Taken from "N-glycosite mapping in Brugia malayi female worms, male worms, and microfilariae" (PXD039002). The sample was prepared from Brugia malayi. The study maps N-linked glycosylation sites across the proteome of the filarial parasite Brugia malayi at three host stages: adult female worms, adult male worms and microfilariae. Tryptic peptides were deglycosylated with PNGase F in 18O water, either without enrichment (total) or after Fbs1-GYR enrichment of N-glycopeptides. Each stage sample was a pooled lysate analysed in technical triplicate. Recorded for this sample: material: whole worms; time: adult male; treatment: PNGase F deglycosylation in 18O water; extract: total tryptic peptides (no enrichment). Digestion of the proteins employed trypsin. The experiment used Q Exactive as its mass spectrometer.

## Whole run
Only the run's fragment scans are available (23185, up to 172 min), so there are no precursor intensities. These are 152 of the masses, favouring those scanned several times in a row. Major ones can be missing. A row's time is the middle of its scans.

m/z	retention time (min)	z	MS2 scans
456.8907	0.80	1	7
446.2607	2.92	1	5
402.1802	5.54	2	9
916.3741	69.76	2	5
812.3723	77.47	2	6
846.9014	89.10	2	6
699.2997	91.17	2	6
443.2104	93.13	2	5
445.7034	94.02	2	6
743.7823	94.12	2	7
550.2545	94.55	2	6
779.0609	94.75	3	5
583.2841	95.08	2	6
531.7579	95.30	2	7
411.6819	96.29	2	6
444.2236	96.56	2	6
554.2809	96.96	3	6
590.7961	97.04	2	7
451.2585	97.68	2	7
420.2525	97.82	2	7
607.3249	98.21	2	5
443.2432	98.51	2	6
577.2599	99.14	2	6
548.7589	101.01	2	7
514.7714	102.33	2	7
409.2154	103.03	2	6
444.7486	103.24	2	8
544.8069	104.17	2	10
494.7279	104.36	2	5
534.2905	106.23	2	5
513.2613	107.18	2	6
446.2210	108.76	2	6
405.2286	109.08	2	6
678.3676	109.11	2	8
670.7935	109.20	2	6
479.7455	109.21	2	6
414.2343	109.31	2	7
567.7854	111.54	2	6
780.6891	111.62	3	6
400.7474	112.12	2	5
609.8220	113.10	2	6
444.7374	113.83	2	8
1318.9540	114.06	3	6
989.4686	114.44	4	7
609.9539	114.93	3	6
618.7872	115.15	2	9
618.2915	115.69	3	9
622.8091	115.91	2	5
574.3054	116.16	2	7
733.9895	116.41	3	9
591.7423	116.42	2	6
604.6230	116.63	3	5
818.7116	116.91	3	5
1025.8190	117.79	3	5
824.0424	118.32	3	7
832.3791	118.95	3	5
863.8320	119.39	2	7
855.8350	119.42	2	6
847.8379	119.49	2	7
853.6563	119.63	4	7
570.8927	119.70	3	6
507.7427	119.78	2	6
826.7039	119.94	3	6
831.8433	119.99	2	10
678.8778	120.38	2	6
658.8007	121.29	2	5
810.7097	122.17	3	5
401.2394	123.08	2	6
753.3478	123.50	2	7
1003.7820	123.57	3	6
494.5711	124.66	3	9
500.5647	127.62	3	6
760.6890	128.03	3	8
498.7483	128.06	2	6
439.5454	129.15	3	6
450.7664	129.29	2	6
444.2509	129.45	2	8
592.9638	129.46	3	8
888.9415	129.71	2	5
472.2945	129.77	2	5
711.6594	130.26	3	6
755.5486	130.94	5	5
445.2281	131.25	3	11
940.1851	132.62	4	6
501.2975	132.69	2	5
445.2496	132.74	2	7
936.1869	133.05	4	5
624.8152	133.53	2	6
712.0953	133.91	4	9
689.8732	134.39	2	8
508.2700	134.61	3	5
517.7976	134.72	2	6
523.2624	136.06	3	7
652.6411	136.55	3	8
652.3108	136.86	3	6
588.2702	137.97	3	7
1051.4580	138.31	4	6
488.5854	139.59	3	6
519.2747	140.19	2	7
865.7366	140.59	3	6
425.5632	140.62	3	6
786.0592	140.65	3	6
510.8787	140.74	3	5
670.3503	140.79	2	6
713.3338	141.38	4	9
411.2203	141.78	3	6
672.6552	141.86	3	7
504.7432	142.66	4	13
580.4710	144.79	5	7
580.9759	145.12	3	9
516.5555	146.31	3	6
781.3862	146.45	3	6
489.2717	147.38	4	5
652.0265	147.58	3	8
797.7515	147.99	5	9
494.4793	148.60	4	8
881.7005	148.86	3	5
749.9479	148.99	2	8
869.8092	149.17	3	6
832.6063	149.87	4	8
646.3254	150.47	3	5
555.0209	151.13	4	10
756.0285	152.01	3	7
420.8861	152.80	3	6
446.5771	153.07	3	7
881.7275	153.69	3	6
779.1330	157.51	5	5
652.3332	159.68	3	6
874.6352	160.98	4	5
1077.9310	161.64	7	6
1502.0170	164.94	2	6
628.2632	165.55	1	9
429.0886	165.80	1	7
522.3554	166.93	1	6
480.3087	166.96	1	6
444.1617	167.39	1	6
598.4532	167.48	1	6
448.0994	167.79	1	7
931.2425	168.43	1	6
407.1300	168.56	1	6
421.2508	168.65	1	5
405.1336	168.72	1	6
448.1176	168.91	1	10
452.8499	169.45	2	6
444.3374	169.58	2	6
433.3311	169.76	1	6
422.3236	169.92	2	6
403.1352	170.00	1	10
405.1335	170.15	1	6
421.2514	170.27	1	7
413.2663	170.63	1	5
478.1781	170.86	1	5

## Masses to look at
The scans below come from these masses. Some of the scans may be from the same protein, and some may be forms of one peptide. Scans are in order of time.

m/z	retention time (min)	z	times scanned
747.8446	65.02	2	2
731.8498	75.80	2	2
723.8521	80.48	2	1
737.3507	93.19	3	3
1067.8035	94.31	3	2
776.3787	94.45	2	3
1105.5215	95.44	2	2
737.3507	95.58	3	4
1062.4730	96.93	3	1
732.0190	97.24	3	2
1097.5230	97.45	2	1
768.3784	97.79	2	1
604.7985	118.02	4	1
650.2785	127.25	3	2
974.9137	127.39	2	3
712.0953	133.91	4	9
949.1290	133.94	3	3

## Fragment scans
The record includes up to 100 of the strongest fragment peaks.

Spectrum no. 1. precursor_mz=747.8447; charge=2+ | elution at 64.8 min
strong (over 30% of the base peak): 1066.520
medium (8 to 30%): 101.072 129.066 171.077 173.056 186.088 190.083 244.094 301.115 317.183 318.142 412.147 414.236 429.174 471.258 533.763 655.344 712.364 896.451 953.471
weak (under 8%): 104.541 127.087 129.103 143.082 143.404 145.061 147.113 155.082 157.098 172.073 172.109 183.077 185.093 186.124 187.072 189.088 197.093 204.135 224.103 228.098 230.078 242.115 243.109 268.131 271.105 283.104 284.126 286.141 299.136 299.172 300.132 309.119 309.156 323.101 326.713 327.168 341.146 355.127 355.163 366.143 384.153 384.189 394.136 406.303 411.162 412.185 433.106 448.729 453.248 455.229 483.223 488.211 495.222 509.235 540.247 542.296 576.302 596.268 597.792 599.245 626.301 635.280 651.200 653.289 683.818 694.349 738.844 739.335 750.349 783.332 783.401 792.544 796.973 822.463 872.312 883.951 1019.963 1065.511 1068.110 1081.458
Leading candidate: GADGQP(ox)GP(ox)AGP(ox)AGPP(ox)GK
Posterior probability: 90%
Peak annotations:
* 101.07 = a2
* 127.09 = internal GP-CO
* 129.07 = b2
* 129.10 = y1-H2O
* 143.08 = internal P(ox)G-CO
* 145.06 = internal DG-CO
* 147.11 = y1
* 155.08 = internal GP
* 157.10 = internal P(ox)A-CO
* 171.08 = internal P(ox)G
* 173.06 = internal DG
* 185.09 = internal P(ox)A
* 186.09 = internal GQ
* 186.12 = y2-H2O
* 187.07 = internal AD
* 204.14 = y2
* 242.12 = internal QP(ox)
* 244.09 = b3
* 268.13 = internal GPP(ox)
* 283.10 = b4-H2O
* 284.13 = internal P(ox)GP(ox)
* 299.14 = internal GQP(ox)
* 299.17 = y3-H2O
* 301.12 = b4
* 317.18 = y3
* 355.16 = internal P(ox)GP(ox)A
* 411.16 = b5-H2O
* 412.15 = b5-NH3
* 412.19 = internal QP(ox)GP(ox)
* 414.24 = y4
* 429.17 = b5
* 448.73 = y10++
* 471.26 = y5
* 483.22 = internal P(ox)AGP(ox)AG
* 509.24 = internal P(ox)AGPP(ox)G
* 533.76 = y12++
* 542.30 = y6
* 597.79 = y13++
* 599.25 = b7
* 626.30 = y14++
* 655.34 = y7
* 683.82 = y15++
* 712.36 = y8
* 738.84 = parent-H2O++
* 739.34 = parent-NH3++
* 783.33 = b9
* 783.40 = y9
* 896.45 = y10
* 953.47 = y11
* 1066.52 = y12
* 1081.46 = b13

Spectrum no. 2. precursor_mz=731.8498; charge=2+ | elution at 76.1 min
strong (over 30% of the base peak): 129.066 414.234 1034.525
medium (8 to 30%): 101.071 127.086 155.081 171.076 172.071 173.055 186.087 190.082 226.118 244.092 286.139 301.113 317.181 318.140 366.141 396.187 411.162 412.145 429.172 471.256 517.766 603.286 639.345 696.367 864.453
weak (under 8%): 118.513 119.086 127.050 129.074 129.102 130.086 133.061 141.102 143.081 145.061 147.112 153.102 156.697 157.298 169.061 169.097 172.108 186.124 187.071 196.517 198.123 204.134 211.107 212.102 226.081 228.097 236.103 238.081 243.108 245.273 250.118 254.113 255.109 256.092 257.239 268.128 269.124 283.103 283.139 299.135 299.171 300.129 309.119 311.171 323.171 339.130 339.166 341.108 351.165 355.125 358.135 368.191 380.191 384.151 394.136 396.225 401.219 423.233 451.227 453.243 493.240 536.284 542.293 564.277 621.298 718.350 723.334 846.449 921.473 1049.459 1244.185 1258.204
Relative to scan 1, the neutral mass is about 31.99 Da lighter. Recurring here: that scan's b4, b5, y1, y2, y3, y4, y5 and y6. Shifted by that mass, divided by the ion's charge: scan 1's b13 to 1049.46, y10 to 864.45, y11 to 921.47, y12 to 1034.53, y12++ to 517.77.
Leading candidate: GADGQP(ox)GPAGPAGPP(ox)GK
Posterior probability: 75%
Peak annotations:
* 101.07 = a2
* 127.09 = internal GP-CO
* 129.07 = b2
* 129.10 = y1-H2O
* 130.09 = y1-NH3
* 141.10 = internal PA-CO
* 143.08 = internal P(ox)G-CO
* 145.06 = internal DG-CO
* 147.11 = y1
* 155.08 = internal GP
* 169.10 = internal PA
* 171.08 = internal P(ox)G
* 173.06 = internal DG
* 186.09 = internal GQ
* 186.12 = y2-H2O
* 187.07 = internal AD
* 204.13 = y2
* 211.11 = internal PP(ox)
* 226.08 = b3-H2O
* 226.12 = internal GPA
* 244.09 = b3
* 268.13 = internal P(ox)GP
* 283.10 = b4-H2O
* 283.14 = internal GPAG
* 299.14 = internal GQP(ox)
* 299.17 = y3-H2O
* 301.11 = b4
* 317.18 = y3
* 323.17 = internal PAGP
* 339.17 = internal P(ox)GPA
* 396.19 = internal QP(ox)GP
* 396.23 = y4-H2O
* 411.16 = b5-H2O
* 412.15 = b5-NH3
* 414.23 = y4
* 429.17 = b5
* 451.23 = internal PAGPAG
* 471.26 = y5
* 493.24 = internal P(ox)GPAGP
* 517.77 = y12++
* 542.29 = y6
* 639.35 = y7
* 696.37 = y8
* 723.33 = parent-NH3++
* 864.45 = y10
* 921.47 = y11
* 1034.53 = y12
* 1049.46 = b13

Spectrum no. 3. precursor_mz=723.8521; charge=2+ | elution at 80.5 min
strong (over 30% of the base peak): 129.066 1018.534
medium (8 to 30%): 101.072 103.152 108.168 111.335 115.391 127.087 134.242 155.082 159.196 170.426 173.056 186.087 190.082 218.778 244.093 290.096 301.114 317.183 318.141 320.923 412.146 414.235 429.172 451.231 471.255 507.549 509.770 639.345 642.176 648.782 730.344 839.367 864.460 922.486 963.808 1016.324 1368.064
Compared with scan 1, this peptide measures about 47.99 Da lighter. Recurring here: that scan's b2, b3, b4, b5, y3, y4 and y5. Shifted by that mass, divided by the ion's charge: scan 1's y12 to 1018.53, y12++ to 509.77.
Leading candidate: GADGQPGPAGPAGPP(ox)GK
Posterior probability: 75%
Peak annotations:
* 101.07 = a2
* 127.09 = internal PG-CO
* 129.07 = b2
* 155.08 = internal PG
* 173.06 = internal DG
* 186.09 = internal GQ
* 244.09 = b3
* 301.11 = b4
* 317.18 = y3
* 412.15 = b5-NH3
* 414.24 = y4
* 429.17 = b5
* 451.23 = internal PAGPAG
* 471.26 = y5
* 509.77 = y12++
* 639.35 = y7
* 864.46 = y10
* 1018.53 = y12

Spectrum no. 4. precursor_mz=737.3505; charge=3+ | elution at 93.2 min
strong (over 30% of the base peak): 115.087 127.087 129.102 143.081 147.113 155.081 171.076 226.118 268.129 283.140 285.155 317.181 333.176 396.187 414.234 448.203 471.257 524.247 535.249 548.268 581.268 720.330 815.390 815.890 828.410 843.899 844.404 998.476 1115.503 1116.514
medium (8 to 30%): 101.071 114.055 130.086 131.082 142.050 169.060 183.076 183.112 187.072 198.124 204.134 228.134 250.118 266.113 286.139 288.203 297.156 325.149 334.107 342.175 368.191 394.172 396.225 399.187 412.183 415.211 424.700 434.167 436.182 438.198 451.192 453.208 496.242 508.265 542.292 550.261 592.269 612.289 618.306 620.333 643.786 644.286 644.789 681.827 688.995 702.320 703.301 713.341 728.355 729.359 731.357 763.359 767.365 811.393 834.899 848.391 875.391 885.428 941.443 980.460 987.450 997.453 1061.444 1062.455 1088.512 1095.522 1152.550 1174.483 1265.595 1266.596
Leading candidate: GAPGP(ox)QGPP(ox)GPP(ox)GPP(ox)GPP(ox)GLDGEK
Posterior probability: 70%
Peak annotations:
* 101.07 = a2
* 129.10 = y1-H2O
* 130.09 = y1-NH3
* 147.11 = y1
* 198.12 = a3
* 226.12 = b3
* 268.13 = internal PGP(ox)
* 283.14 = b4
* 286.14 = internal GLD
* 325.15 = internal GPP(ox)G
* 333.18 = y3
* 368.19 = a5
* 396.19 = b5
* 399.19 = internal P(ox)GLD
* 438.20 = internal P(ox)GPP(ox)G
* 448.20 = y4
* 453.21 = internal PGP(ox)QG
* 496.24 = internal PP(ox)GLD
* 524.25 = b6
* 535.25 = internal PP(ox)GPP(ox)G
* 548.27 = y11++
* 550.26 = internal PGP(ox)QGP
* 581.27 = b7
* 618.31 = y6
* 681.83 = y14++
* 713.34 = y7-H2O
* 731.36 = y7
* 815.39 = y17++
* 815.89 = y17++ M+1
* 828.41 = y8
* 834.90 = y18-H2O++
* 843.90 = y18++
* 848.39 = b10
* 885.43 = y9
* 980.46 = y10-H2O
* 998.48 = y10
* 1095.52 = y11
* 1115.50 = b13
* 1116.51 = b13 M+1
* 1152.55 = y12
* 1265.60 = y13
* 1266.60 = y13 M+1

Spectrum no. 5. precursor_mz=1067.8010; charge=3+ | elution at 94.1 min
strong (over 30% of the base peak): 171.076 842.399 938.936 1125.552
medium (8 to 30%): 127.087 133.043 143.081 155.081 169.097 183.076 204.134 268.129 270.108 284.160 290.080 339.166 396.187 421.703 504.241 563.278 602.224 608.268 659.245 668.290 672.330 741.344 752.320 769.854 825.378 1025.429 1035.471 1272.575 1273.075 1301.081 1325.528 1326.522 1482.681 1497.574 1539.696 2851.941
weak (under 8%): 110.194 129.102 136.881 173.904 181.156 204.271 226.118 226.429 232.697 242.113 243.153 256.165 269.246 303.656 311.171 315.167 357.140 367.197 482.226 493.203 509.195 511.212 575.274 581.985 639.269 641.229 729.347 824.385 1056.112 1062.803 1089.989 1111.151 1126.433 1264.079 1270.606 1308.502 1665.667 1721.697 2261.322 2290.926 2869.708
Leading candidate: C(cam)EAGP(ox)AGPP(ox)GVNGEP(ox)GPAGPDGSP(ox)GLP(ox)GPAGNEGK
Posterior probability: 35%
Peak annotations:
* 127.09 = internal GP-CO
* 129.10 = y1-H2O
* 133.04 = a1
* 143.08 = internal GP(ox)-CO
* 155.08 = internal GP
* 169.10 = internal PA
* 171.08 = internal GP(ox)
* 204.13 = y2
* 226.12 = internal AGP
* 242.11 = internal AGP(ox)
* 268.13 = internal GPP(ox)
* 270.11 = internal GPD
* 284.16 = internal P(ox)GL
* 290.08 = b2
* 315.17 = y3-H2O
* 339.17 = internal P(ox)AGP
* 357.14 = internal GEP(ox)G
* 367.20 = internal PP(ox)GV
* 396.19 = internal P(ox)GPAG
* 421.70 = y9++
* 504.24 = y5
* 563.28 = y12++
* 575.27 = y6
* 602.22 = b6
* 641.23 = b7-H2O
* 659.25 = b7
* 672.33 = y7
* 729.35 = y8
* 741.34 = y16++
* 769.85 = y17++
* 824.39 = y9-H2O
* 825.38 = y9-NH3
* 842.40 = y9
* 938.94 = y21++
* 1025.43 = b11
* 1125.55 = y12
* 1308.50 = b14-NH3

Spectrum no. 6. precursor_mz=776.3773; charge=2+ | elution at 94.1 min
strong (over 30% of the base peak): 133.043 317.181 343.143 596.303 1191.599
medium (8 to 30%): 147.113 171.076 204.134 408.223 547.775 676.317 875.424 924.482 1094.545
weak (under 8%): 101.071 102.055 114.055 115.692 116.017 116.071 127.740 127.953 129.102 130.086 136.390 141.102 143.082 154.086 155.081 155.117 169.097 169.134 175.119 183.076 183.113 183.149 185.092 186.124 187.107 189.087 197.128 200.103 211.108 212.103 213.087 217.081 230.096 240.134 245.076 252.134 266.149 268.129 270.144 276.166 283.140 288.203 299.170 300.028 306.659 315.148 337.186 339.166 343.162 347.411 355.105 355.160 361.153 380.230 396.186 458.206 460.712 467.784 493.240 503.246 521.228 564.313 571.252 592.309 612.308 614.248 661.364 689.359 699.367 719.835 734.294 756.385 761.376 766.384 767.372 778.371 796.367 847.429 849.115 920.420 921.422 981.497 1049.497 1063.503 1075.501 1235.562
Leading candidate: ISC(cam)PP(ox)GPAGPVGEP(ox)GK
Posterior probability: 90%
Peak annotations:
* 102.06 = imm E
* 129.10 = y1-H2O
* 130.09 = y1-NH3
* 133.04 = imm C(cam)
* 141.10 = internal PA-CO
* 143.08 = internal P(ox)G-CO
* 147.11 = y1
* 155.08 = internal GP
* 169.10 = internal PA
* 169.13 = internal PV-CO
* 171.08 = internal P(ox)G
* 183.11 = b2-H2O
* 186.12 = y2-H2O
* 187.11 = y2-NH3
* 197.13 = internal PV
* 204.13 = y2
* 211.11 = internal PP(ox)
* 268.13 = internal PP(ox)G
* 283.14 = internal GPAG
* 299.17 = y3-H2O
* 317.18 = y3
* 339.17 = internal P(ox)GPA
* 343.14 = b3-H2O
* 361.15 = b3
* 396.19 = internal P(ox)GPAG
* 458.21 = b4
* 493.24 = internal PP(ox)GPAG
* 503.25 = y5
* 547.78 = y12++
* 571.25 = b5
* 596.30 = y13++
* 676.32 = y14++
* 699.37 = y7
* 719.84 = y15++
* 756.39 = y8
* 767.37 = parent-H2O++
* 796.37 = b8
* 924.48 = y10
* 981.50 = y11
* 1049.50 = b11
* 1094.55 = y12
* 1191.60 = y13
* 1235.56 = b13

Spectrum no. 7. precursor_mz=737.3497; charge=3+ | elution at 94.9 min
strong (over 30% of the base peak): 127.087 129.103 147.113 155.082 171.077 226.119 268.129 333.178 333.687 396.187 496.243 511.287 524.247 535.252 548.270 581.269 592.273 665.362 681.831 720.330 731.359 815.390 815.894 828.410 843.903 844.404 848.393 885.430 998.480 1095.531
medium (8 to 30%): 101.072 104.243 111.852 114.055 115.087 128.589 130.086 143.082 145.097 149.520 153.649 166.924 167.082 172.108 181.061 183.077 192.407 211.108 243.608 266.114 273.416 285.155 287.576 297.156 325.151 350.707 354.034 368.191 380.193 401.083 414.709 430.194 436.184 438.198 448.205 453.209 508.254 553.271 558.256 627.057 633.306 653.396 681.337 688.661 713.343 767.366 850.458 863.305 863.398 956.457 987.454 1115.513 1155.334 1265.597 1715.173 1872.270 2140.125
Leading candidate: GAP(ox)GPQGPP(ox)GPP(ox)GPP(ox)GPP(ox)GLDGEK
Posterior probability: 70%
Peak annotations:
* 101.07 = a2
* 129.10 = y1-H2O
* 130.09 = y1-NH3
* 147.11 = y1
* 268.13 = internal P(ox)GP
* 325.15 = internal GPP(ox)G
* 333.18 = y3
* 368.19 = a5
* 380.19 = internal PQGP
* 396.19 = b5
* 414.71 = y8++
* 430.19 = y4-H2O
* 438.20 = internal P(ox)GPP(ox)G
* 448.21 = y4
* 453.21 = internal P(ox)GPQG
* 496.24 = internal PP(ox)GLD
* 524.25 = b6
* 535.25 = internal PP(ox)GPP(ox)G
* 548.27 = y11++
* 553.27 = a7
* 581.27 = b7
* 633.31 = y13++
* 681.83 = y14++
* 713.34 = y7-H2O
* 731.36 = y7
* 815.39 = y17++
* 815.89 = y17++ M+1
* 828.41 = y8
* 843.90 = y18++
* 844.40 = y18++ M+1
* 848.39 = b10
* 885.43 = y9
* 956.46 = y20++
* 998.48 = y10
* 1095.53 = y11
* 1115.51 = b13
* 1265.60 = y13

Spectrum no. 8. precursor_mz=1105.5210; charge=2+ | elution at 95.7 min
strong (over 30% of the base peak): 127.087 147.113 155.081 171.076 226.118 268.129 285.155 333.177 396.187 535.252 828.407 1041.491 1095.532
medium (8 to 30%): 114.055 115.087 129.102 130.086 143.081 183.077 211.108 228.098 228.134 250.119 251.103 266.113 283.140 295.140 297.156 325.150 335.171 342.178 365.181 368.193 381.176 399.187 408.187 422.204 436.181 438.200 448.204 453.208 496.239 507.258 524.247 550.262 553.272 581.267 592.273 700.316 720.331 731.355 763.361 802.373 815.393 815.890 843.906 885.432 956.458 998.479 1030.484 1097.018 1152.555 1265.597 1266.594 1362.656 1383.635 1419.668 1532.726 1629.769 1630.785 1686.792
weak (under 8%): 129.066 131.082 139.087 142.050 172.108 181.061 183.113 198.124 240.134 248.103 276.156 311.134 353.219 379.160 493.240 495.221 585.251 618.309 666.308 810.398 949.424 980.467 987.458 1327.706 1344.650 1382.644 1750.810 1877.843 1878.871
Leading candidate: GAPGP(ox)QGPP(ox)GPP(ox)GPP(ox)GPP(ox)GLDGEK
Posterior probability: 40%
Lower-ranked matches: GAP(ox)GPQGPP(ox)GPP(ox)GPP(ox)GPP(ox)GLDGEK - 35%
Peak annotations for the first candidate:
* 127.09 = internal PG-CO
* 129.07 = b2
* 129.10 = y1-H2O
* 130.09 = y1-NH3
* 143.08 = internal GP(ox)-CO
* 147.11 = y1
* 155.08 = internal PG
* 171.08 = internal GP(ox)
* 183.11 = internal PP(ox)-CO
* 198.12 = a3
* 211.11 = internal PP(ox)
* 226.12 = b3
* 268.13 = internal PGP(ox)
* 276.16 = y2
* 283.14 = b4
* 325.15 = internal GPP(ox)G
* 333.18 = y3
* 365.18 = internal PP(ox)GP
* 368.19 = a5
* 381.18 = internal P(ox)GPP(ox)
* 396.19 = b5
* 399.19 = internal P(ox)GLD
* 438.20 = internal P(ox)GPP(ox)G
* 448.20 = y4
* 453.21 = internal PGP(ox)QG
* 496.24 = internal PP(ox)GLD
* 524.25 = b6
* 535.25 = internal PP(ox)GPP(ox)G
* 550.26 = internal PGP(ox)QGP
* 553.27 = a7
* 581.27 = b7
* 585.25 = internal P(ox)GLDGE
* 618.31 = y6
* 731.36 = y7
* 810.40 = y8-H2O
* 815.39 = y17++
* 815.89 = y17++ M+1
* 828.41 = y8
* 843.91 = y18++
* 885.43 = y9
* 980.47 = y10-H2O
* 998.48 = y10
* 1041.49 = y22++
* 1095.53 = y11
* 1097.02 = parent-NH3++
* 1152.56 = y12
* 1265.60 = y13
* 1266.59 = y13 M+1
* 1344.65 = y14-H2O
* 1362.66 = y14
* 1382.64 = b16
* 1419.67 = y15
* 1532.73 = y16
* 1629.77 = y17
* 1630.79 = y17 M+1
* 1686.79 = y18
* 1877.84 = b21

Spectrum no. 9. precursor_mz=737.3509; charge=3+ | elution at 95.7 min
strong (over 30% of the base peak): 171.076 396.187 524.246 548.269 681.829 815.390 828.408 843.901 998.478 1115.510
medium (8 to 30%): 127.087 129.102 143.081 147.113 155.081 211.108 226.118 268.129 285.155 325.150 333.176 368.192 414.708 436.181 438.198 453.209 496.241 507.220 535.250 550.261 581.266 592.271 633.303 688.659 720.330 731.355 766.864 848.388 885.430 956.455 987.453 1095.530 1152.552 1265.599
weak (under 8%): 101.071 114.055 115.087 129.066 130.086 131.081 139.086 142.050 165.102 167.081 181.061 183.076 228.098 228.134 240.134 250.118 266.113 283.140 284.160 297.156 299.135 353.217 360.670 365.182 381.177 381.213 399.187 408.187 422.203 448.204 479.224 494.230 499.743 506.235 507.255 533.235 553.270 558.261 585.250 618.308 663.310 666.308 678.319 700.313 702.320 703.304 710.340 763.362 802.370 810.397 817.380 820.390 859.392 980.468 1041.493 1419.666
Leading candidate: GAP(ox)GPQGPP(ox)GPP(ox)GPP(ox)GPP(ox)GLDGEK
Posterior probability: 55%
Lower-ranked matches: GAPGP(ox)QGPP(ox)GPP(ox)GPP(ox)GPP(ox)GLDGEK - 10%
Peak annotations for the first candidate:
* 101.07 = a2
* 127.09 = internal GP-CO
* 129.07 = b2
* 129.10 = y1-H2O
* 130.09 = y1-NH3
* 143.08 = internal P(ox)G-CO
* 147.11 = y1
* 155.08 = internal GP
* 171.08 = internal P(ox)G
* 211.11 = internal PP(ox)
* 226.12 = internal PQ
* 268.13 = internal P(ox)GP
* 283.14 = internal GPQ
* 284.16 = internal P(ox)GL
* 299.14 = b4
* 325.15 = internal GPP(ox)G
* 333.18 = y3
* 365.18 = internal PP(ox)GP
* 368.19 = a5
* 381.18 = internal P(ox)GPP(ox)
* 381.21 = internal PP(ox)GL
* 396.19 = b5
* 399.19 = internal P(ox)GLD
* 414.71 = y8++
* 438.20 = internal P(ox)GPP(ox)G
* 448.20 = y4
* 453.21 = internal P(ox)GPQG
* 496.24 = internal PP(ox)GLD
* 499.74 = y10++
* 506.24 = b6-H2O
* 507.22 = b6-NH3
* 524.25 = b6
* 535.25 = internal PP(ox)GPP(ox)G
* 548.27 = y11++
* 550.26 = internal P(ox)GPQGP
* 553.27 = a7
* 581.27 = b7
* 585.25 = internal P(ox)GLDGE
* 618.31 = y6
* 633.30 = y13++
* 678.32 = b8
* 681.83 = y14++
* 710.34 = y15++
* 731.36 = y7
* 766.86 = y16++
* 810.40 = y8-H2O
* 815.39 = y17++
* 820.39 = a10
* 828.41 = y8
* 843.90 = y18++
* 848.39 = b10
* 885.43 = y9
* 956.46 = y20++
* 980.47 = y10-H2O
* 998.48 = y10
* 1041.49 = y22++
* 1095.53 = y11
* 1115.51 = b13
* 1152.55 = y12
* 1265.60 = y13
* 1419.67 = y15

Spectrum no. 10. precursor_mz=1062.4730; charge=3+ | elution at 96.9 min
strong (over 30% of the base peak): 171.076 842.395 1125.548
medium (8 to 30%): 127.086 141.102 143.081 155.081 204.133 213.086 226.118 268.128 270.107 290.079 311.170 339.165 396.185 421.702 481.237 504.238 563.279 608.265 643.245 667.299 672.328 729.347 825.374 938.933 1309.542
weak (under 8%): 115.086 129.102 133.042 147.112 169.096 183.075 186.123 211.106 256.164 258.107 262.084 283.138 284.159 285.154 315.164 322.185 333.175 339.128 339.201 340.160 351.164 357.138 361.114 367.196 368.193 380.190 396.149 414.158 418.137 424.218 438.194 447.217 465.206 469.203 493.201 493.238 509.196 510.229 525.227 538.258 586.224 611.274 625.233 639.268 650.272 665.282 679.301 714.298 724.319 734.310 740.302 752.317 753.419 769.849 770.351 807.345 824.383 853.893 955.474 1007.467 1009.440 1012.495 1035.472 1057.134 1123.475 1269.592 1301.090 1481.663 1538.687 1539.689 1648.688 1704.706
Leading candidate: C(cam)EAGPAGPP(ox)GVNGEP(ox)GPAGPDGSP(ox)GLP(ox)GPAGNEGK
Posterior probability: 70%
Peak annotations:
* 127.09 = internal GP-CO
* 129.10 = y1-H2O
* 133.04 = a1
* 141.10 = internal PA-CO
* 143.08 = internal P(ox)G-CO
* 147.11 = y1
* 155.08 = internal GP
* 169.10 = internal PA
* 171.08 = internal P(ox)G
* 186.12 = y2-H2O
* 204.13 = y2
* 211.11 = internal PP(ox)
* 213.09 = internal PD
* 226.12 = internal AGP
* 258.11 = internal EAG
* 262.08 = a2
* 268.13 = internal GPP(ox)
* 270.11 = internal GPD
* 283.14 = internal GPAG
* 284.16 = internal P(ox)GL
* 290.08 = b2
* 315.16 = y3-H2O
* 333.18 = y3
* 339.17 = internal AGPP(ox)
* 340.16 = internal PAGN
* 357.14 = internal GEP(ox)G
* 361.11 = b3
* 367.20 = internal PP(ox)GV
* 396.19 = internal P(ox)GPAG
* 414.16 = internal NGEP(ox)
* 418.14 = b4
* 421.70 = y9++
* 438.19 = internal PAGPD
* 447.22 = y4
* 469.20 = internal PAGNE
* 481.24 = internal PP(ox)GVN
* 493.24 = internal PAGPP(ox)G
* 504.24 = y5
* 510.23 = internal P(ox)GPAGN
* 538.26 = internal PP(ox)GVNG
* 563.28 = y12++
* 586.22 = b6
* 625.23 = b7-H2O
* 643.25 = b7
* 672.33 = y7
* 729.35 = y8
* 740.30 = b8
* 769.85 = y17++
* 770.35 = y17++ M+1
* 824.38 = y9-H2O
* 825.37 = y9-NH3
* 842.40 = y9
* 853.89 = y19++
* 938.93 = y21++
* 955.47 = y10
* 1009.44 = b11
* 1012.50 = y11
* 1123.48 = b12
* 1125.55 = y12
* 1269.59 = y14
* 1309.54 = b14
* 1481.66 = y16
* 1538.69 = y17
* 1539.69 = y17 M+1
* 1704.71 = b19

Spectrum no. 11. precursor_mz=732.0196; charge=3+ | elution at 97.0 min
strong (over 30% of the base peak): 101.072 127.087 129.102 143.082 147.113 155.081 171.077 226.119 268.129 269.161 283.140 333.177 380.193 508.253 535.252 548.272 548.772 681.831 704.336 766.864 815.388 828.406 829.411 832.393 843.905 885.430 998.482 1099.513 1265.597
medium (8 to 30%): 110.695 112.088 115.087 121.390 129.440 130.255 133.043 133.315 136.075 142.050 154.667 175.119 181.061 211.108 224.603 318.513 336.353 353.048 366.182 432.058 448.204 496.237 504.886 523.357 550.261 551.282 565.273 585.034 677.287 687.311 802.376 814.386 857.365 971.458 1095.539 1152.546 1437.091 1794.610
Leading candidate: GAPGPQGPP(ox)GPP(ox)GPP(ox)GPP(ox)GLDGEK
Posterior probability: 70%
Peak annotations:
* 101.07 = a2
* 127.09 = internal PG-CO
* 129.10 = y1-H2O
* 143.08 = internal P(ox)G-CO
* 147.11 = y1
* 155.08 = internal PG
* 171.08 = internal P(ox)G
* 211.11 = internal PP(ox)
* 224.60 = y4++
* 226.12 = b3
* 268.13 = internal GPP(ox)
* 283.14 = b4
* 333.18 = y3
* 366.18 = y7++
* 380.19 = b5
* 448.20 = y4
* 496.24 = internal PP(ox)GLD
* 508.25 = b6
* 535.25 = internal PP(ox)GPP(ox)G
* 548.27 = y11++
* 548.77 = y11++ M+1
* 550.26 = internal PQGPP(ox)G
* 551.28 = internal P(ox)GPP(ox)GL
* 565.27 = b7
* 681.83 = y14++
* 766.86 = y16++
* 814.39 = b10-H2O
* 815.39 = y17++
* 828.41 = y8
* 832.39 = b10
* 843.91 = y18++
* 885.43 = y9
* 998.48 = y10
* 1095.54 = y11
* 1099.51 = b13
* 1152.55 = y12
* 1265.60 = y13

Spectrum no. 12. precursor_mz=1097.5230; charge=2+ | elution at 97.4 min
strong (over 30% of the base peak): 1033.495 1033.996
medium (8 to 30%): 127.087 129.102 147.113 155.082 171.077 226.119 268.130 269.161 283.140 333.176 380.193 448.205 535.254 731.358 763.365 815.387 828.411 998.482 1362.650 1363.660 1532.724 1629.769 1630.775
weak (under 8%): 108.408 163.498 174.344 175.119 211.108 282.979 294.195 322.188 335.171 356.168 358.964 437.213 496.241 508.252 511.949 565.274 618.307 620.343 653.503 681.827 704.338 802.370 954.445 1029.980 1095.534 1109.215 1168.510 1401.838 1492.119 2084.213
Leading candidate: GAPGPQGPP(ox)GPP(ox)GPP(ox)GPP(ox)GLDGEK
Posterior probability: 70%
Peak annotations:
* 127.09 = internal PG-CO
* 129.10 = y1-H2O
* 147.11 = y1
* 155.08 = internal PG
* 171.08 = internal P(ox)G
* 211.11 = internal PP(ox)
* 226.12 = b3
* 268.13 = internal GPP(ox)
* 283.14 = b4
* 333.18 = y3
* 380.19 = b5
* 437.21 = internal PGPQG
* 448.21 = y4
* 496.24 = internal PP(ox)GLD
* 508.25 = b6
* 535.25 = internal PP(ox)GPP(ox)G
* 565.27 = b7
* 618.31 = y6
* 681.83 = y14++
* 731.36 = y7
* 815.39 = y17++
* 828.41 = y8
* 998.48 = y10
* 1033.50 = y22++
* 1034.00 = y22++ M+1
* 1095.53 = y11
* 1362.65 = y14
* 1363.66 = y14 M+1
* 1532.72 = y16
* 1629.77 = y17
* 1630.78 = y17 M+1

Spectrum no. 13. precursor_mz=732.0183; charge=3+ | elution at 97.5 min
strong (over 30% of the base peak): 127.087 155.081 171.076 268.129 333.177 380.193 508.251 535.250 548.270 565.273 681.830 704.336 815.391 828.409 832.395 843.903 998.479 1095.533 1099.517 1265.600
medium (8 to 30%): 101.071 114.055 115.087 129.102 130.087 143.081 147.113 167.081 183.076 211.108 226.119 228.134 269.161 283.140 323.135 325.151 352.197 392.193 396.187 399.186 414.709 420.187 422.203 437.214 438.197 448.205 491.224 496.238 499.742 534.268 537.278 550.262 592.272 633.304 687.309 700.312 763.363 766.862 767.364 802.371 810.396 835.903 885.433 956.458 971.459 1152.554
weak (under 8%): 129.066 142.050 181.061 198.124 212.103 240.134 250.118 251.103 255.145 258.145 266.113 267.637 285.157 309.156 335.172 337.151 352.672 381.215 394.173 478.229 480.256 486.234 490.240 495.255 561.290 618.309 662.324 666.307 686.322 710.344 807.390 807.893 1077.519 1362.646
Leading candidate: GAPGPQGPP(ox)GPP(ox)GPP(ox)GPP(ox)GLDGEK
Posterior probability: 70%
Peak annotations:
* 101.07 = a2
* 127.09 = internal PG-CO
* 129.07 = b2
* 129.10 = y1-H2O
* 130.09 = y1-NH3
* 143.08 = internal P(ox)G-CO
* 147.11 = y1
* 155.08 = internal PG
* 171.08 = internal P(ox)G
* 198.12 = a3
* 211.11 = internal PP(ox)
* 226.12 = b3
* 255.15 = a4
* 258.15 = y2-H2O
* 268.13 = internal GPP(ox)
* 283.14 = b4
* 325.15 = internal GPP(ox)G
* 333.18 = y3
* 352.20 = a5
* 380.19 = b5
* 381.22 = internal PP(ox)GL
* 396.19 = internal QGPP(ox)
* 399.19 = internal P(ox)GLD
* 414.71 = y8++
* 437.21 = internal PGPQG
* 438.20 = internal P(ox)GPP(ox)G
* 448.21 = y4
* 478.23 = internal PP(ox)GPP(ox)
* 480.26 = a6
* 490.24 = b6-H2O
* 491.22 = b6-NH3
* 496.24 = internal PP(ox)GLD
* 499.74 = y10++
* 508.25 = b6
* 534.27 = internal PGPQGP
* 535.25 = internal PP(ox)GPP(ox)G
* 537.28 = a7
* 548.27 = y11++
* 550.26 = internal PQGPP(ox)G
* 561.29 = y5
* 565.27 = b7
* 618.31 = y6
* 633.30 = y13++
* 662.32 = b8
* 681.83 = y14++
* 710.34 = y15++
* 766.86 = y16++
* 767.36 = y16++ M+1
* 810.40 = y8-H2O
* 815.39 = y17++
* 828.41 = y8
* 832.40 = b10
* 843.90 = y18++
* 885.43 = y9
* 956.46 = y20++
* 998.48 = y10
* 1077.52 = y11-H2O
* 1095.53 = y11
* 1099.52 = b13
* 1152.55 = y12
* 1265.60 = y13
* 1362.65 = y14

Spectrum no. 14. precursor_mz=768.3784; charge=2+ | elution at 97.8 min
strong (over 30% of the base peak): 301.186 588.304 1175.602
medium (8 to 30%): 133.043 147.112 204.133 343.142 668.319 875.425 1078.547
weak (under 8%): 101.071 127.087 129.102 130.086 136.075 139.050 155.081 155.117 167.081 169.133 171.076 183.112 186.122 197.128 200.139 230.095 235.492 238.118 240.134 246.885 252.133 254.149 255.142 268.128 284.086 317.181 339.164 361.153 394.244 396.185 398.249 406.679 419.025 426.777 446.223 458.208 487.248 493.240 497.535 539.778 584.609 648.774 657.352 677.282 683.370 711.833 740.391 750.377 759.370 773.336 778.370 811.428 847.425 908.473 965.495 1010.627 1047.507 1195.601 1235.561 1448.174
Against scan 6, this peptide measures about 16.00 Da lighter. Shared peaks include that scan's b3, b4, b13, y1 and y2. Moved by the same mass: scan 6's y3 to 301.19, y5 to 487.25, y7 to 683.37, y8 to 740.39, y10 to 908.47.
Leading candidate: ISC(cam)PP(ox)GPAGPVGEPGK
Posterior probability: 90%
Peak annotations:
* 127.09 = internal GP-CO
* 129.10 = y1-H2O
* 130.09 = y1-NH3
* 133.04 = imm C(cam)
* 147.11 = y1
* 155.08 = internal GP
* 169.13 = internal PV-CO
* 171.08 = internal P(ox)G
* 183.11 = b2-H2O
* 186.12 = y2-H2O
* 197.13 = internal PV
* 204.13 = y2
* 254.15 = internal GPV
* 268.13 = internal PP(ox)G
* 301.19 = y3
* 339.16 = internal P(ox)GPA
* 343.14 = b3-H2O
* 361.15 = b3
* 396.19 = internal P(ox)GPAG
* 458.21 = b4
* 487.25 = y5
* 493.24 = internal PP(ox)GPAG
* 539.78 = y12++
* 588.30 = y13++
* 668.32 = y14++
* 683.37 = y7
* 711.83 = y15++
* 740.39 = y8
* 759.37 = parent-H2O++
* 811.43 = y9
* 908.47 = y10
* 965.50 = y11
* 1078.55 = y12
* 1175.60 = y13
* 1235.56 = b13

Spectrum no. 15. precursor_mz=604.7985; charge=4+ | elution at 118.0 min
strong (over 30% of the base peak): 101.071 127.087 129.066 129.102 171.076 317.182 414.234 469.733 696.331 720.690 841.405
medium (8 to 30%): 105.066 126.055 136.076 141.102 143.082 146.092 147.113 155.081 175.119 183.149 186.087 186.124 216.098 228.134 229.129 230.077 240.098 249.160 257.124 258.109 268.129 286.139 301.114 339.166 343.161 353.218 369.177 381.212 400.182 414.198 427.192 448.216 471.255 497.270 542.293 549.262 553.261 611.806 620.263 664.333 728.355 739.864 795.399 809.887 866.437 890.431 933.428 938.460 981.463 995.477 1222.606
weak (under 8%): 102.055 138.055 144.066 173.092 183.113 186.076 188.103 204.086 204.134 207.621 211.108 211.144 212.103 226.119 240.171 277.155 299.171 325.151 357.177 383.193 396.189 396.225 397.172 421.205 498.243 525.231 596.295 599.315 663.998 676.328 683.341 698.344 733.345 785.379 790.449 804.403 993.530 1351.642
Leading candidate: AGQP(ox)GPIGDAGKP(ox)GSVGPP(ox)GEAGPP(ox)GK
Posterior probability: 70%
Peak annotations:
* 101.07 = a2
* 102.06 = imm E
* 127.09 = internal GP-CO
* 129.07 = b2
* 129.10 = y1-H2O
* 143.08 = internal P(ox)G-CO
* 147.11 = y1
* 155.08 = internal GP
* 171.08 = internal P(ox)G
* 183.11 = internal PP(ox)-CO
* 183.15 = internal PI-CO
* 186.09 = internal GQ
* 186.12 = y2-H2O
* 204.13 = y2
* 207.62 = y4++
* 211.11 = internal PP(ox)
* 211.14 = internal PI
* 226.12 = internal AGP
* 229.13 = a3
* 240.10 = b3-NH3
* 257.12 = b3
* 258.11 = internal P(ox)GS
* 268.13 = internal P(ox)GP
* 286.14 = internal IGD
* 299.17 = y3-H2O
* 301.11 = internal GDAG
* 317.18 = y3
* 325.15 = internal GPP(ox)G
* 339.17 = internal AGPP(ox)
* 357.18 = internal IGDA
* 381.21 = internal P(ox)GPI
* 383.19 = internal PIGD
* 396.19 = internal QP(ox)GP
* 396.23 = y4-H2O
* 397.17 = internal PP(ox)GE
* 414.20 = internal P(ox)GSVG
* 414.23 = y4
* 421.21 = y9++
* 427.19 = b5
* 469.73 = y10++
* 471.26 = y5
* 498.24 = y11++
* 525.23 = internal PP(ox)GEAG
* 542.29 = y6
* 553.26 = internal P(ox)GPIGD
* 664.00 = y22+++
* 664.33 = y22+++ M+1
* 676.33 = y15++
* 720.69 = y24+++
* 728.36 = y8
* 739.86 = b17++
* 795.40 = y18-H2O++
* 804.40 = y18++
* 841.41 = y9
* 890.43 = y20++
* 938.46 = y10
* 995.48 = y11
* 1351.64 = y15

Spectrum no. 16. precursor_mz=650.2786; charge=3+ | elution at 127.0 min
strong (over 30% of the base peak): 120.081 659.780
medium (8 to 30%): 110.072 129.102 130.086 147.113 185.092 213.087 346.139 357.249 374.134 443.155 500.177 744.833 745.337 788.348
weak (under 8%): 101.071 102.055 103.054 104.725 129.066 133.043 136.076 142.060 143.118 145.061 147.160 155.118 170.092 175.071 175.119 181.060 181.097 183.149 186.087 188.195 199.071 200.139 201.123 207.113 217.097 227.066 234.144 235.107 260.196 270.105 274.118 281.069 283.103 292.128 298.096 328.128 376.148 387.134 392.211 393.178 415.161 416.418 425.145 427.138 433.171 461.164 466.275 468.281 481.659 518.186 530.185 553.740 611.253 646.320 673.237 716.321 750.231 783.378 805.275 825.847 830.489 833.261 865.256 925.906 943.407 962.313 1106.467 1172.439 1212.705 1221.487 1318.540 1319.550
Leading candidate: (pyro)-QDFSGLPDYC(cam)HC(cam)EPIK
Posterior probability: 99%
Peak annotations:
* 101.07 = imm Q
* 102.06 = imm E
* 110.07 = imm H
* 120.08 = imm F
* 129.10 = y1-H2O
* 130.09 = y1-NH3
* 133.04 = imm C(cam)
* 136.08 = imm Y
* 145.06 = internal SG
* 147.11 = y1
* 185.09 = internal PD-CO
* 199.07 = a2
* 207.11 = internal FS-CO
* 213.09 = internal PD
* 217.10 = internal FS-H2O
* 227.07 = b2
* 235.11 = internal FS
* 260.20 = y2
* 274.12 = internal FSG-H2O
* 292.13 = internal FSG
* 298.10 = internal C(cam)H
* 346.14 = a3
* 357.25 = y3
* 374.13 = b3
* 376.15 = internal PDY
* 387.13 = internal C(cam)EP
* 427.14 = internal HC(cam)E
* 433.17 = a4
* 443.16 = b4-H2O
* 461.16 = b4
* 468.28 = y4-H2O
* 500.18 = b5-H2O
* 518.19 = b5
* 553.74 = y8++
* 611.25 = y9++
* 646.32 = y5
* 659.78 = y10++
* 673.24 = internal PDYC(cam)H
* 716.32 = y11++
* 744.83 = y12++
* 745.34 = y12++ M+1
* 783.38 = y6
* 788.35 = y13++
* 943.41 = y7
* 1106.47 = y8
* 1318.54 = y10
* 1319.55 = y10 M+1

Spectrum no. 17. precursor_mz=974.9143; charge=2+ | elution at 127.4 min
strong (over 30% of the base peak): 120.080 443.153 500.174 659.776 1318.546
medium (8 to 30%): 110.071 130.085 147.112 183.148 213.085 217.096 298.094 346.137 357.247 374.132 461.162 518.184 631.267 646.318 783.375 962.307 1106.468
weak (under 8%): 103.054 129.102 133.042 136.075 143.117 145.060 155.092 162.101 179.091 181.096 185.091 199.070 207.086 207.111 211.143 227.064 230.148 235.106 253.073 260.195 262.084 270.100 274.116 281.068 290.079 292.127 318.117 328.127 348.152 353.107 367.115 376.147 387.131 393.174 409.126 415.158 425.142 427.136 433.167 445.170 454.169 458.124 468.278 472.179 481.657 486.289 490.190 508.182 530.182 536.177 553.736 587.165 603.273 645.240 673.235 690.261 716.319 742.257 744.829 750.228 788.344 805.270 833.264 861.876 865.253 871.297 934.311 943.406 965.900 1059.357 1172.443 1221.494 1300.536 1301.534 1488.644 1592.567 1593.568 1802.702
The same neutral mass as scan 16, in a different charge state and at about the same time. Recurring here: scan 16's y7, y8, y8++, y10, y10++, y11++, y12++ and y13++.
Leading candidate: (pyro)-QDFSGLPDYC(cam)HC(cam)EPIK
Posterior probability: 99%
Peak annotations:
* 110.07 = imm H
* 120.08 = imm F
* 129.10 = y1-H2O
* 130.09 = y1-NH3
* 133.04 = imm C(cam)
* 136.08 = imm Y
* 145.06 = internal SG
* 147.11 = y1
* 183.15 = internal LP-CO
* 185.09 = internal PD-CO
* 199.07 = a2
* 207.11 = internal FS-CO
* 211.14 = internal LP
* 213.09 = internal PD
* 217.10 = internal FS-H2O
* 227.06 = b2
* 235.11 = internal FS
* 260.20 = y2
* 262.08 = internal C(cam)E-CO
* 270.10 = internal C(cam)H-CO
* 274.12 = internal FSG-H2O
* 290.08 = internal C(cam)E
* 292.13 = internal FSG
* 298.09 = internal C(cam)H
* 346.14 = a3
* 357.25 = y3
* 374.13 = b3
* 376.15 = internal PDY
* 387.13 = internal C(cam)EP
* 409.13 = internal HC(cam)E-H2O
* 427.14 = internal HC(cam)E
* 433.17 = a4
* 443.15 = b4-H2O
* 458.12 = internal C(cam)HC(cam)
* 461.16 = b4
* 468.28 = y4-H2O
* 486.29 = y4
* 490.19 = a5
* 500.17 = b5-H2O
* 518.18 = b5
* 536.18 = internal PDYC(cam)
* 553.74 = y8++
* 587.17 = internal C(cam)HC(cam)E
* 603.27 = a6
* 631.27 = b6
* 646.32 = y5
* 659.78 = y10++
* 673.24 = internal PDYC(cam)H
* 716.32 = y11++
* 744.83 = y12++
* 783.38 = y6
* 788.34 = y13++
* 833.26 = internal PDYC(cam)HC(cam)
* 861.88 = y14++
* 943.41 = y7
* 965.90 = parent-H2O++
* 1106.47 = y8
* 1221.49 = y9
* 1300.54 = y10-H2O
* 1301.53 = y10-H2O M+1
* 1318.55 = y10
* 1488.64 = y12
* 1592.57 = b13
* 1593.57 = b13 M+1
* 1802.70 = b15

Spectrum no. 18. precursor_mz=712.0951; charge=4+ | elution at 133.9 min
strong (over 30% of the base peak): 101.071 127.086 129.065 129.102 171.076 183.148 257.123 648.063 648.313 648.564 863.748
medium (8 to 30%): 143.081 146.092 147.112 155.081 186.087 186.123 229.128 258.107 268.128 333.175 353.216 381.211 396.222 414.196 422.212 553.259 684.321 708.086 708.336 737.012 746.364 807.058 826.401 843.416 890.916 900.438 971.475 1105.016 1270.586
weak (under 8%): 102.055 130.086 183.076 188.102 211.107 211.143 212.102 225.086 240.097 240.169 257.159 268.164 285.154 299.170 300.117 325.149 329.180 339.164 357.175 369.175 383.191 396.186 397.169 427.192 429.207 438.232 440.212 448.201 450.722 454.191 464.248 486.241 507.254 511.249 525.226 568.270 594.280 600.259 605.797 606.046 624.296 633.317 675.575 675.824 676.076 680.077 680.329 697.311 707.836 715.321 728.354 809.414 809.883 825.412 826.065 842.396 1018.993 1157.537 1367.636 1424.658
Leading candidate: AGQP(ox)GPIGDAGKP(ox)GSVGPP(ox)GEAGPP(ox)GKDGEK
Posterior probability: 70%
Peak annotations:
* 101.07 = a2
* 102.06 = imm E
* 127.09 = internal GP-CO
* 129.07 = b2
* 129.10 = y1-H2O
* 130.09 = y1-NH3
* 143.08 = internal P(ox)G-CO
* 147.11 = y1
* 155.08 = internal GP
* 171.08 = internal P(ox)G
* 183.15 = internal PI-CO
* 186.09 = internal GQ
* 186.12 = internal GK
* 211.11 = internal PP(ox)
* 211.14 = internal PI
* 229.13 = a3
* 240.10 = b3-NH3
* 257.12 = b3
* 257.16 = internal AGK
* 258.11 = internal P(ox)GS
* 268.13 = internal P(ox)GP
* 268.16 = internal GPI
* 299.17 = internal GKP(ox)
* 300.12 = internal P(ox)GE
* 325.15 = internal GPP(ox)G
* 333.18 = y3
* 339.16 = internal AGPP(ox)
* 357.18 = internal IGDA
* 381.21 = internal P(ox)GPI
* 383.19 = internal PIGD
* 396.19 = internal QP(ox)GP
* 396.22 = internal PP(ox)GK
* 397.17 = internal PP(ox)GE
* 414.20 = internal P(ox)GKD
* 422.21 = y8++
* 427.19 = b5
* 438.23 = internal P(ox)GPIG
* 448.20 = y4
* 450.72 = y9++
* 486.24 = y10++
* 511.25 = internal PP(ox)GKD
* 525.23 = internal PP(ox)GEAG
* 553.26 = internal P(ox)GPIGD
* 568.27 = internal PP(ox)GKDG
* 594.28 = y19+++
* 600.26 = internal P(ox)GKDGE
* 633.32 = y6
* 648.06 = y28++++
* 648.31 = y28++++ M+1
* 648.56 = y28++++ M+2
* 680.08 = y29++++
* 680.33 = y29++++ M+1
* 684.32 = y14++
* 707.84 = parent-NH3++++
* 708.09 = parent-NH3++++ M+1
* 708.34 = parent-NH3++++ M+2
* 728.35 = y7-H2O
* 737.01 = y24+++
* 746.36 = y7
* 807.06 = y26+++
* 825.41 = y8-H2O
* 826.07 = y27+++
* 826.40 = y27+++ M+1
* 843.42 = y8
* 863.75 = y28+++
* 890.92 = y19++
* 900.44 = y9
* 971.48 = y10
* 1018.99 = y22++
* 1105.02 = y24++
* 1157.54 = y12
* 1270.59 = y13
* 1367.64 = y14
* 1424.66 = y15

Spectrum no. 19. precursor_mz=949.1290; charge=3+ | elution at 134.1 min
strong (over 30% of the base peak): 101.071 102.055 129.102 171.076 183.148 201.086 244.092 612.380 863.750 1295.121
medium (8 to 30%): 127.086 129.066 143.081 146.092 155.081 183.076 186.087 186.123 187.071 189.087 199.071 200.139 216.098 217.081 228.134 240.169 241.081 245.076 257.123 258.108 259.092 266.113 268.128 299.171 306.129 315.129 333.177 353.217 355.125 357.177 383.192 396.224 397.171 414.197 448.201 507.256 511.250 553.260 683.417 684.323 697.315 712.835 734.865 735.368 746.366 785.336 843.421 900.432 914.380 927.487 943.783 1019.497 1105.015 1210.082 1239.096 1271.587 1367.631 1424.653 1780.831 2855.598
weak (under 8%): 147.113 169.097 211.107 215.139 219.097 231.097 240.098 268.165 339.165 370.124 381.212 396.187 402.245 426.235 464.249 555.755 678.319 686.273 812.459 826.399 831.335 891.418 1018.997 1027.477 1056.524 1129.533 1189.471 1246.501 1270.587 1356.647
Leading candidate: AGQP(ox)GPIGDAGKP(ox)GSVGPP(ox)GEAGPP(ox)GKDGEK
Posterior probability: 70%
Peak annotations:
* 101.07 = a2
* 102.06 = imm E
* 129.07 = b2
* 129.10 = y1-H2O
* 147.11 = y1
* 240.10 = b3-NH3
* 244.09 = internal GDA
* 257.12 = b3
* 258.11 = internal P(ox)GS
* 268.13 = internal P(ox)GP
* 268.17 = internal GPI
* 299.17 = internal GKP(ox)
* 315.13 = internal GEAG
* 333.18 = y3
* 339.17 = internal AGPP(ox)
* 357.18 = internal IGDA
* 381.21 = internal P(ox)GPI
* 383.19 = internal PIGD
* 396.19 = internal QP(ox)GP
* 396.22 = internal PP(ox)GK
* 397.17 = internal PP(ox)GE
* 414.20 = internal P(ox)GKD
* 448.20 = y4
* 511.25 = internal PP(ox)GKD
* 553.26 = internal P(ox)GPIGD
* 684.32 = y14++
* 712.84 = y15++
* 746.37 = y7
* 826.40 = y8-NH3
* 843.42 = y8
* 863.75 = y28+++
* 900.43 = y9
* 1019.00 = y22++
* 1019.50 = y22++ M+1
* 1105.02 = y24++
* 1210.08 = y26++
* 1270.59 = y13
* 1271.59 = y13 M+1
* 1295.12 = y28++
* 1367.63 = y14
* 1424.65 = y15
* 1780.83 = y19

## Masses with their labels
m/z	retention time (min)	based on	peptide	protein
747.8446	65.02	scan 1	GADGQP(ox)GP(ox)AGP(ox)AGPP(ox)GK	Bm1714 (A0A0K0J2R7)
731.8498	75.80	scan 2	GADGQP(ox)GPAGPAGPP(ox)GK (uncertain)	Bm1714 (A0A0K0J2R7), if the peptide is right
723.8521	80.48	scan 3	GADGQPGPAGPAGPP(ox)GK (uncertain)	Bm1714 (A0A0K0J2R7), if the peptide is right
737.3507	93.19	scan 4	GAPGP(ox)QGPP(ox)GPP(ox)GPP(ox)GPP(ox)GLDGEK (uncertain)	Bm1714 (A0A0K0J2R7), if the peptide is right
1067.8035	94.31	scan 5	C(cam)EAGP(ox)AGPP(ox)GVNGEP(ox)GPAGPDGSP(ox)GLP(ox)GPAGNEGK (only a guess)	Bm1714 (A0A0K0J2R7), if the peptide is right
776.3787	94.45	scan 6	ISC(cam)PP(ox)GPAGPVGEP(ox)GK	Bm1714 (A0A0K0J2R7)
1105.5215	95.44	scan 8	GAPGP(ox)QGPP(ox)GPP(ox)GPP(ox)GPP(ox)GLDGEK (only a guess)	Bm1714 (A0A0K0J2R7), if the peptide is right
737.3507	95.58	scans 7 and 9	GAP(ox)GPQGPP(ox)GPP(ox)GPP(ox)GPP(ox)GLDGEK (uncertain)	Bm1714 (A0A0K0J2R7), if the peptide is right
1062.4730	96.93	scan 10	C(cam)EAGPAGPP(ox)GVNGEP(ox)GPAGPDGSP(ox)GLP(ox)GPAGNEGK (uncertain)	Bm1714 (A0A0K0J2R7), if the peptide is right
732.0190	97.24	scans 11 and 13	GAPGPQGPP(ox)GPP(ox)GPP(ox)GPP(ox)GLDGEK (uncertain)	Bm1714 (A0A0K0J2R7), if the peptide is right
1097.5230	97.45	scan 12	GAPGPQGPP(ox)GPP(ox)GPP(ox)GPP(ox)GLDGEK (uncertain)	Bm1714 (A0A0K0J2R7), if the peptide is right
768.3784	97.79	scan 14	ISC(cam)PP(ox)GPAGPVGEPGK	Bm1714 (A0A0K0J2R7)
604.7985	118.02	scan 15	AGQP(ox)GPIGDAGKP(ox)GSVGPP(ox)GEAGPP(ox)GK (uncertain)	Bm1714 (A0A0K0J2R7), if the peptide is right
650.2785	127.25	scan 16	(pyro)-QDFSGLPDYC(cam)HC(cam)EPIK	Bm1714 (A0A0K0J2R7)
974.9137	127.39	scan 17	(pyro)-QDFSGLPDYC(cam)HC(cam)EPIK	Bm1714 (A0A0K0J2R7)
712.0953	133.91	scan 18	AGQP(ox)GPIGDAGKP(ox)GSVGPP(ox)GEAGPP(ox)GKDGEK (uncertain)	Bm1714 (A0A0K0J2R7), if the peptide is right
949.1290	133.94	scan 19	AGQP(ox)GPIGDAGKP(ox)GSVGPP(ox)GEAGPP(ox)GKDGEK (uncertain)	Bm1714 (A0A0K0J2R7), if the peptide is right

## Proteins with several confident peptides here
- Scans 1, 6, 14, 16 and 17: 3 peptides of Bm1714 (Bm1714, A0A0K0J2R7). These scans cover residues 85-116 and 241-257 of its 298 residues. Scans 2, 3, 4, 5, 7, 8, 9, 10, 11, 12, 13, 15, 18 and 19 may belong here too.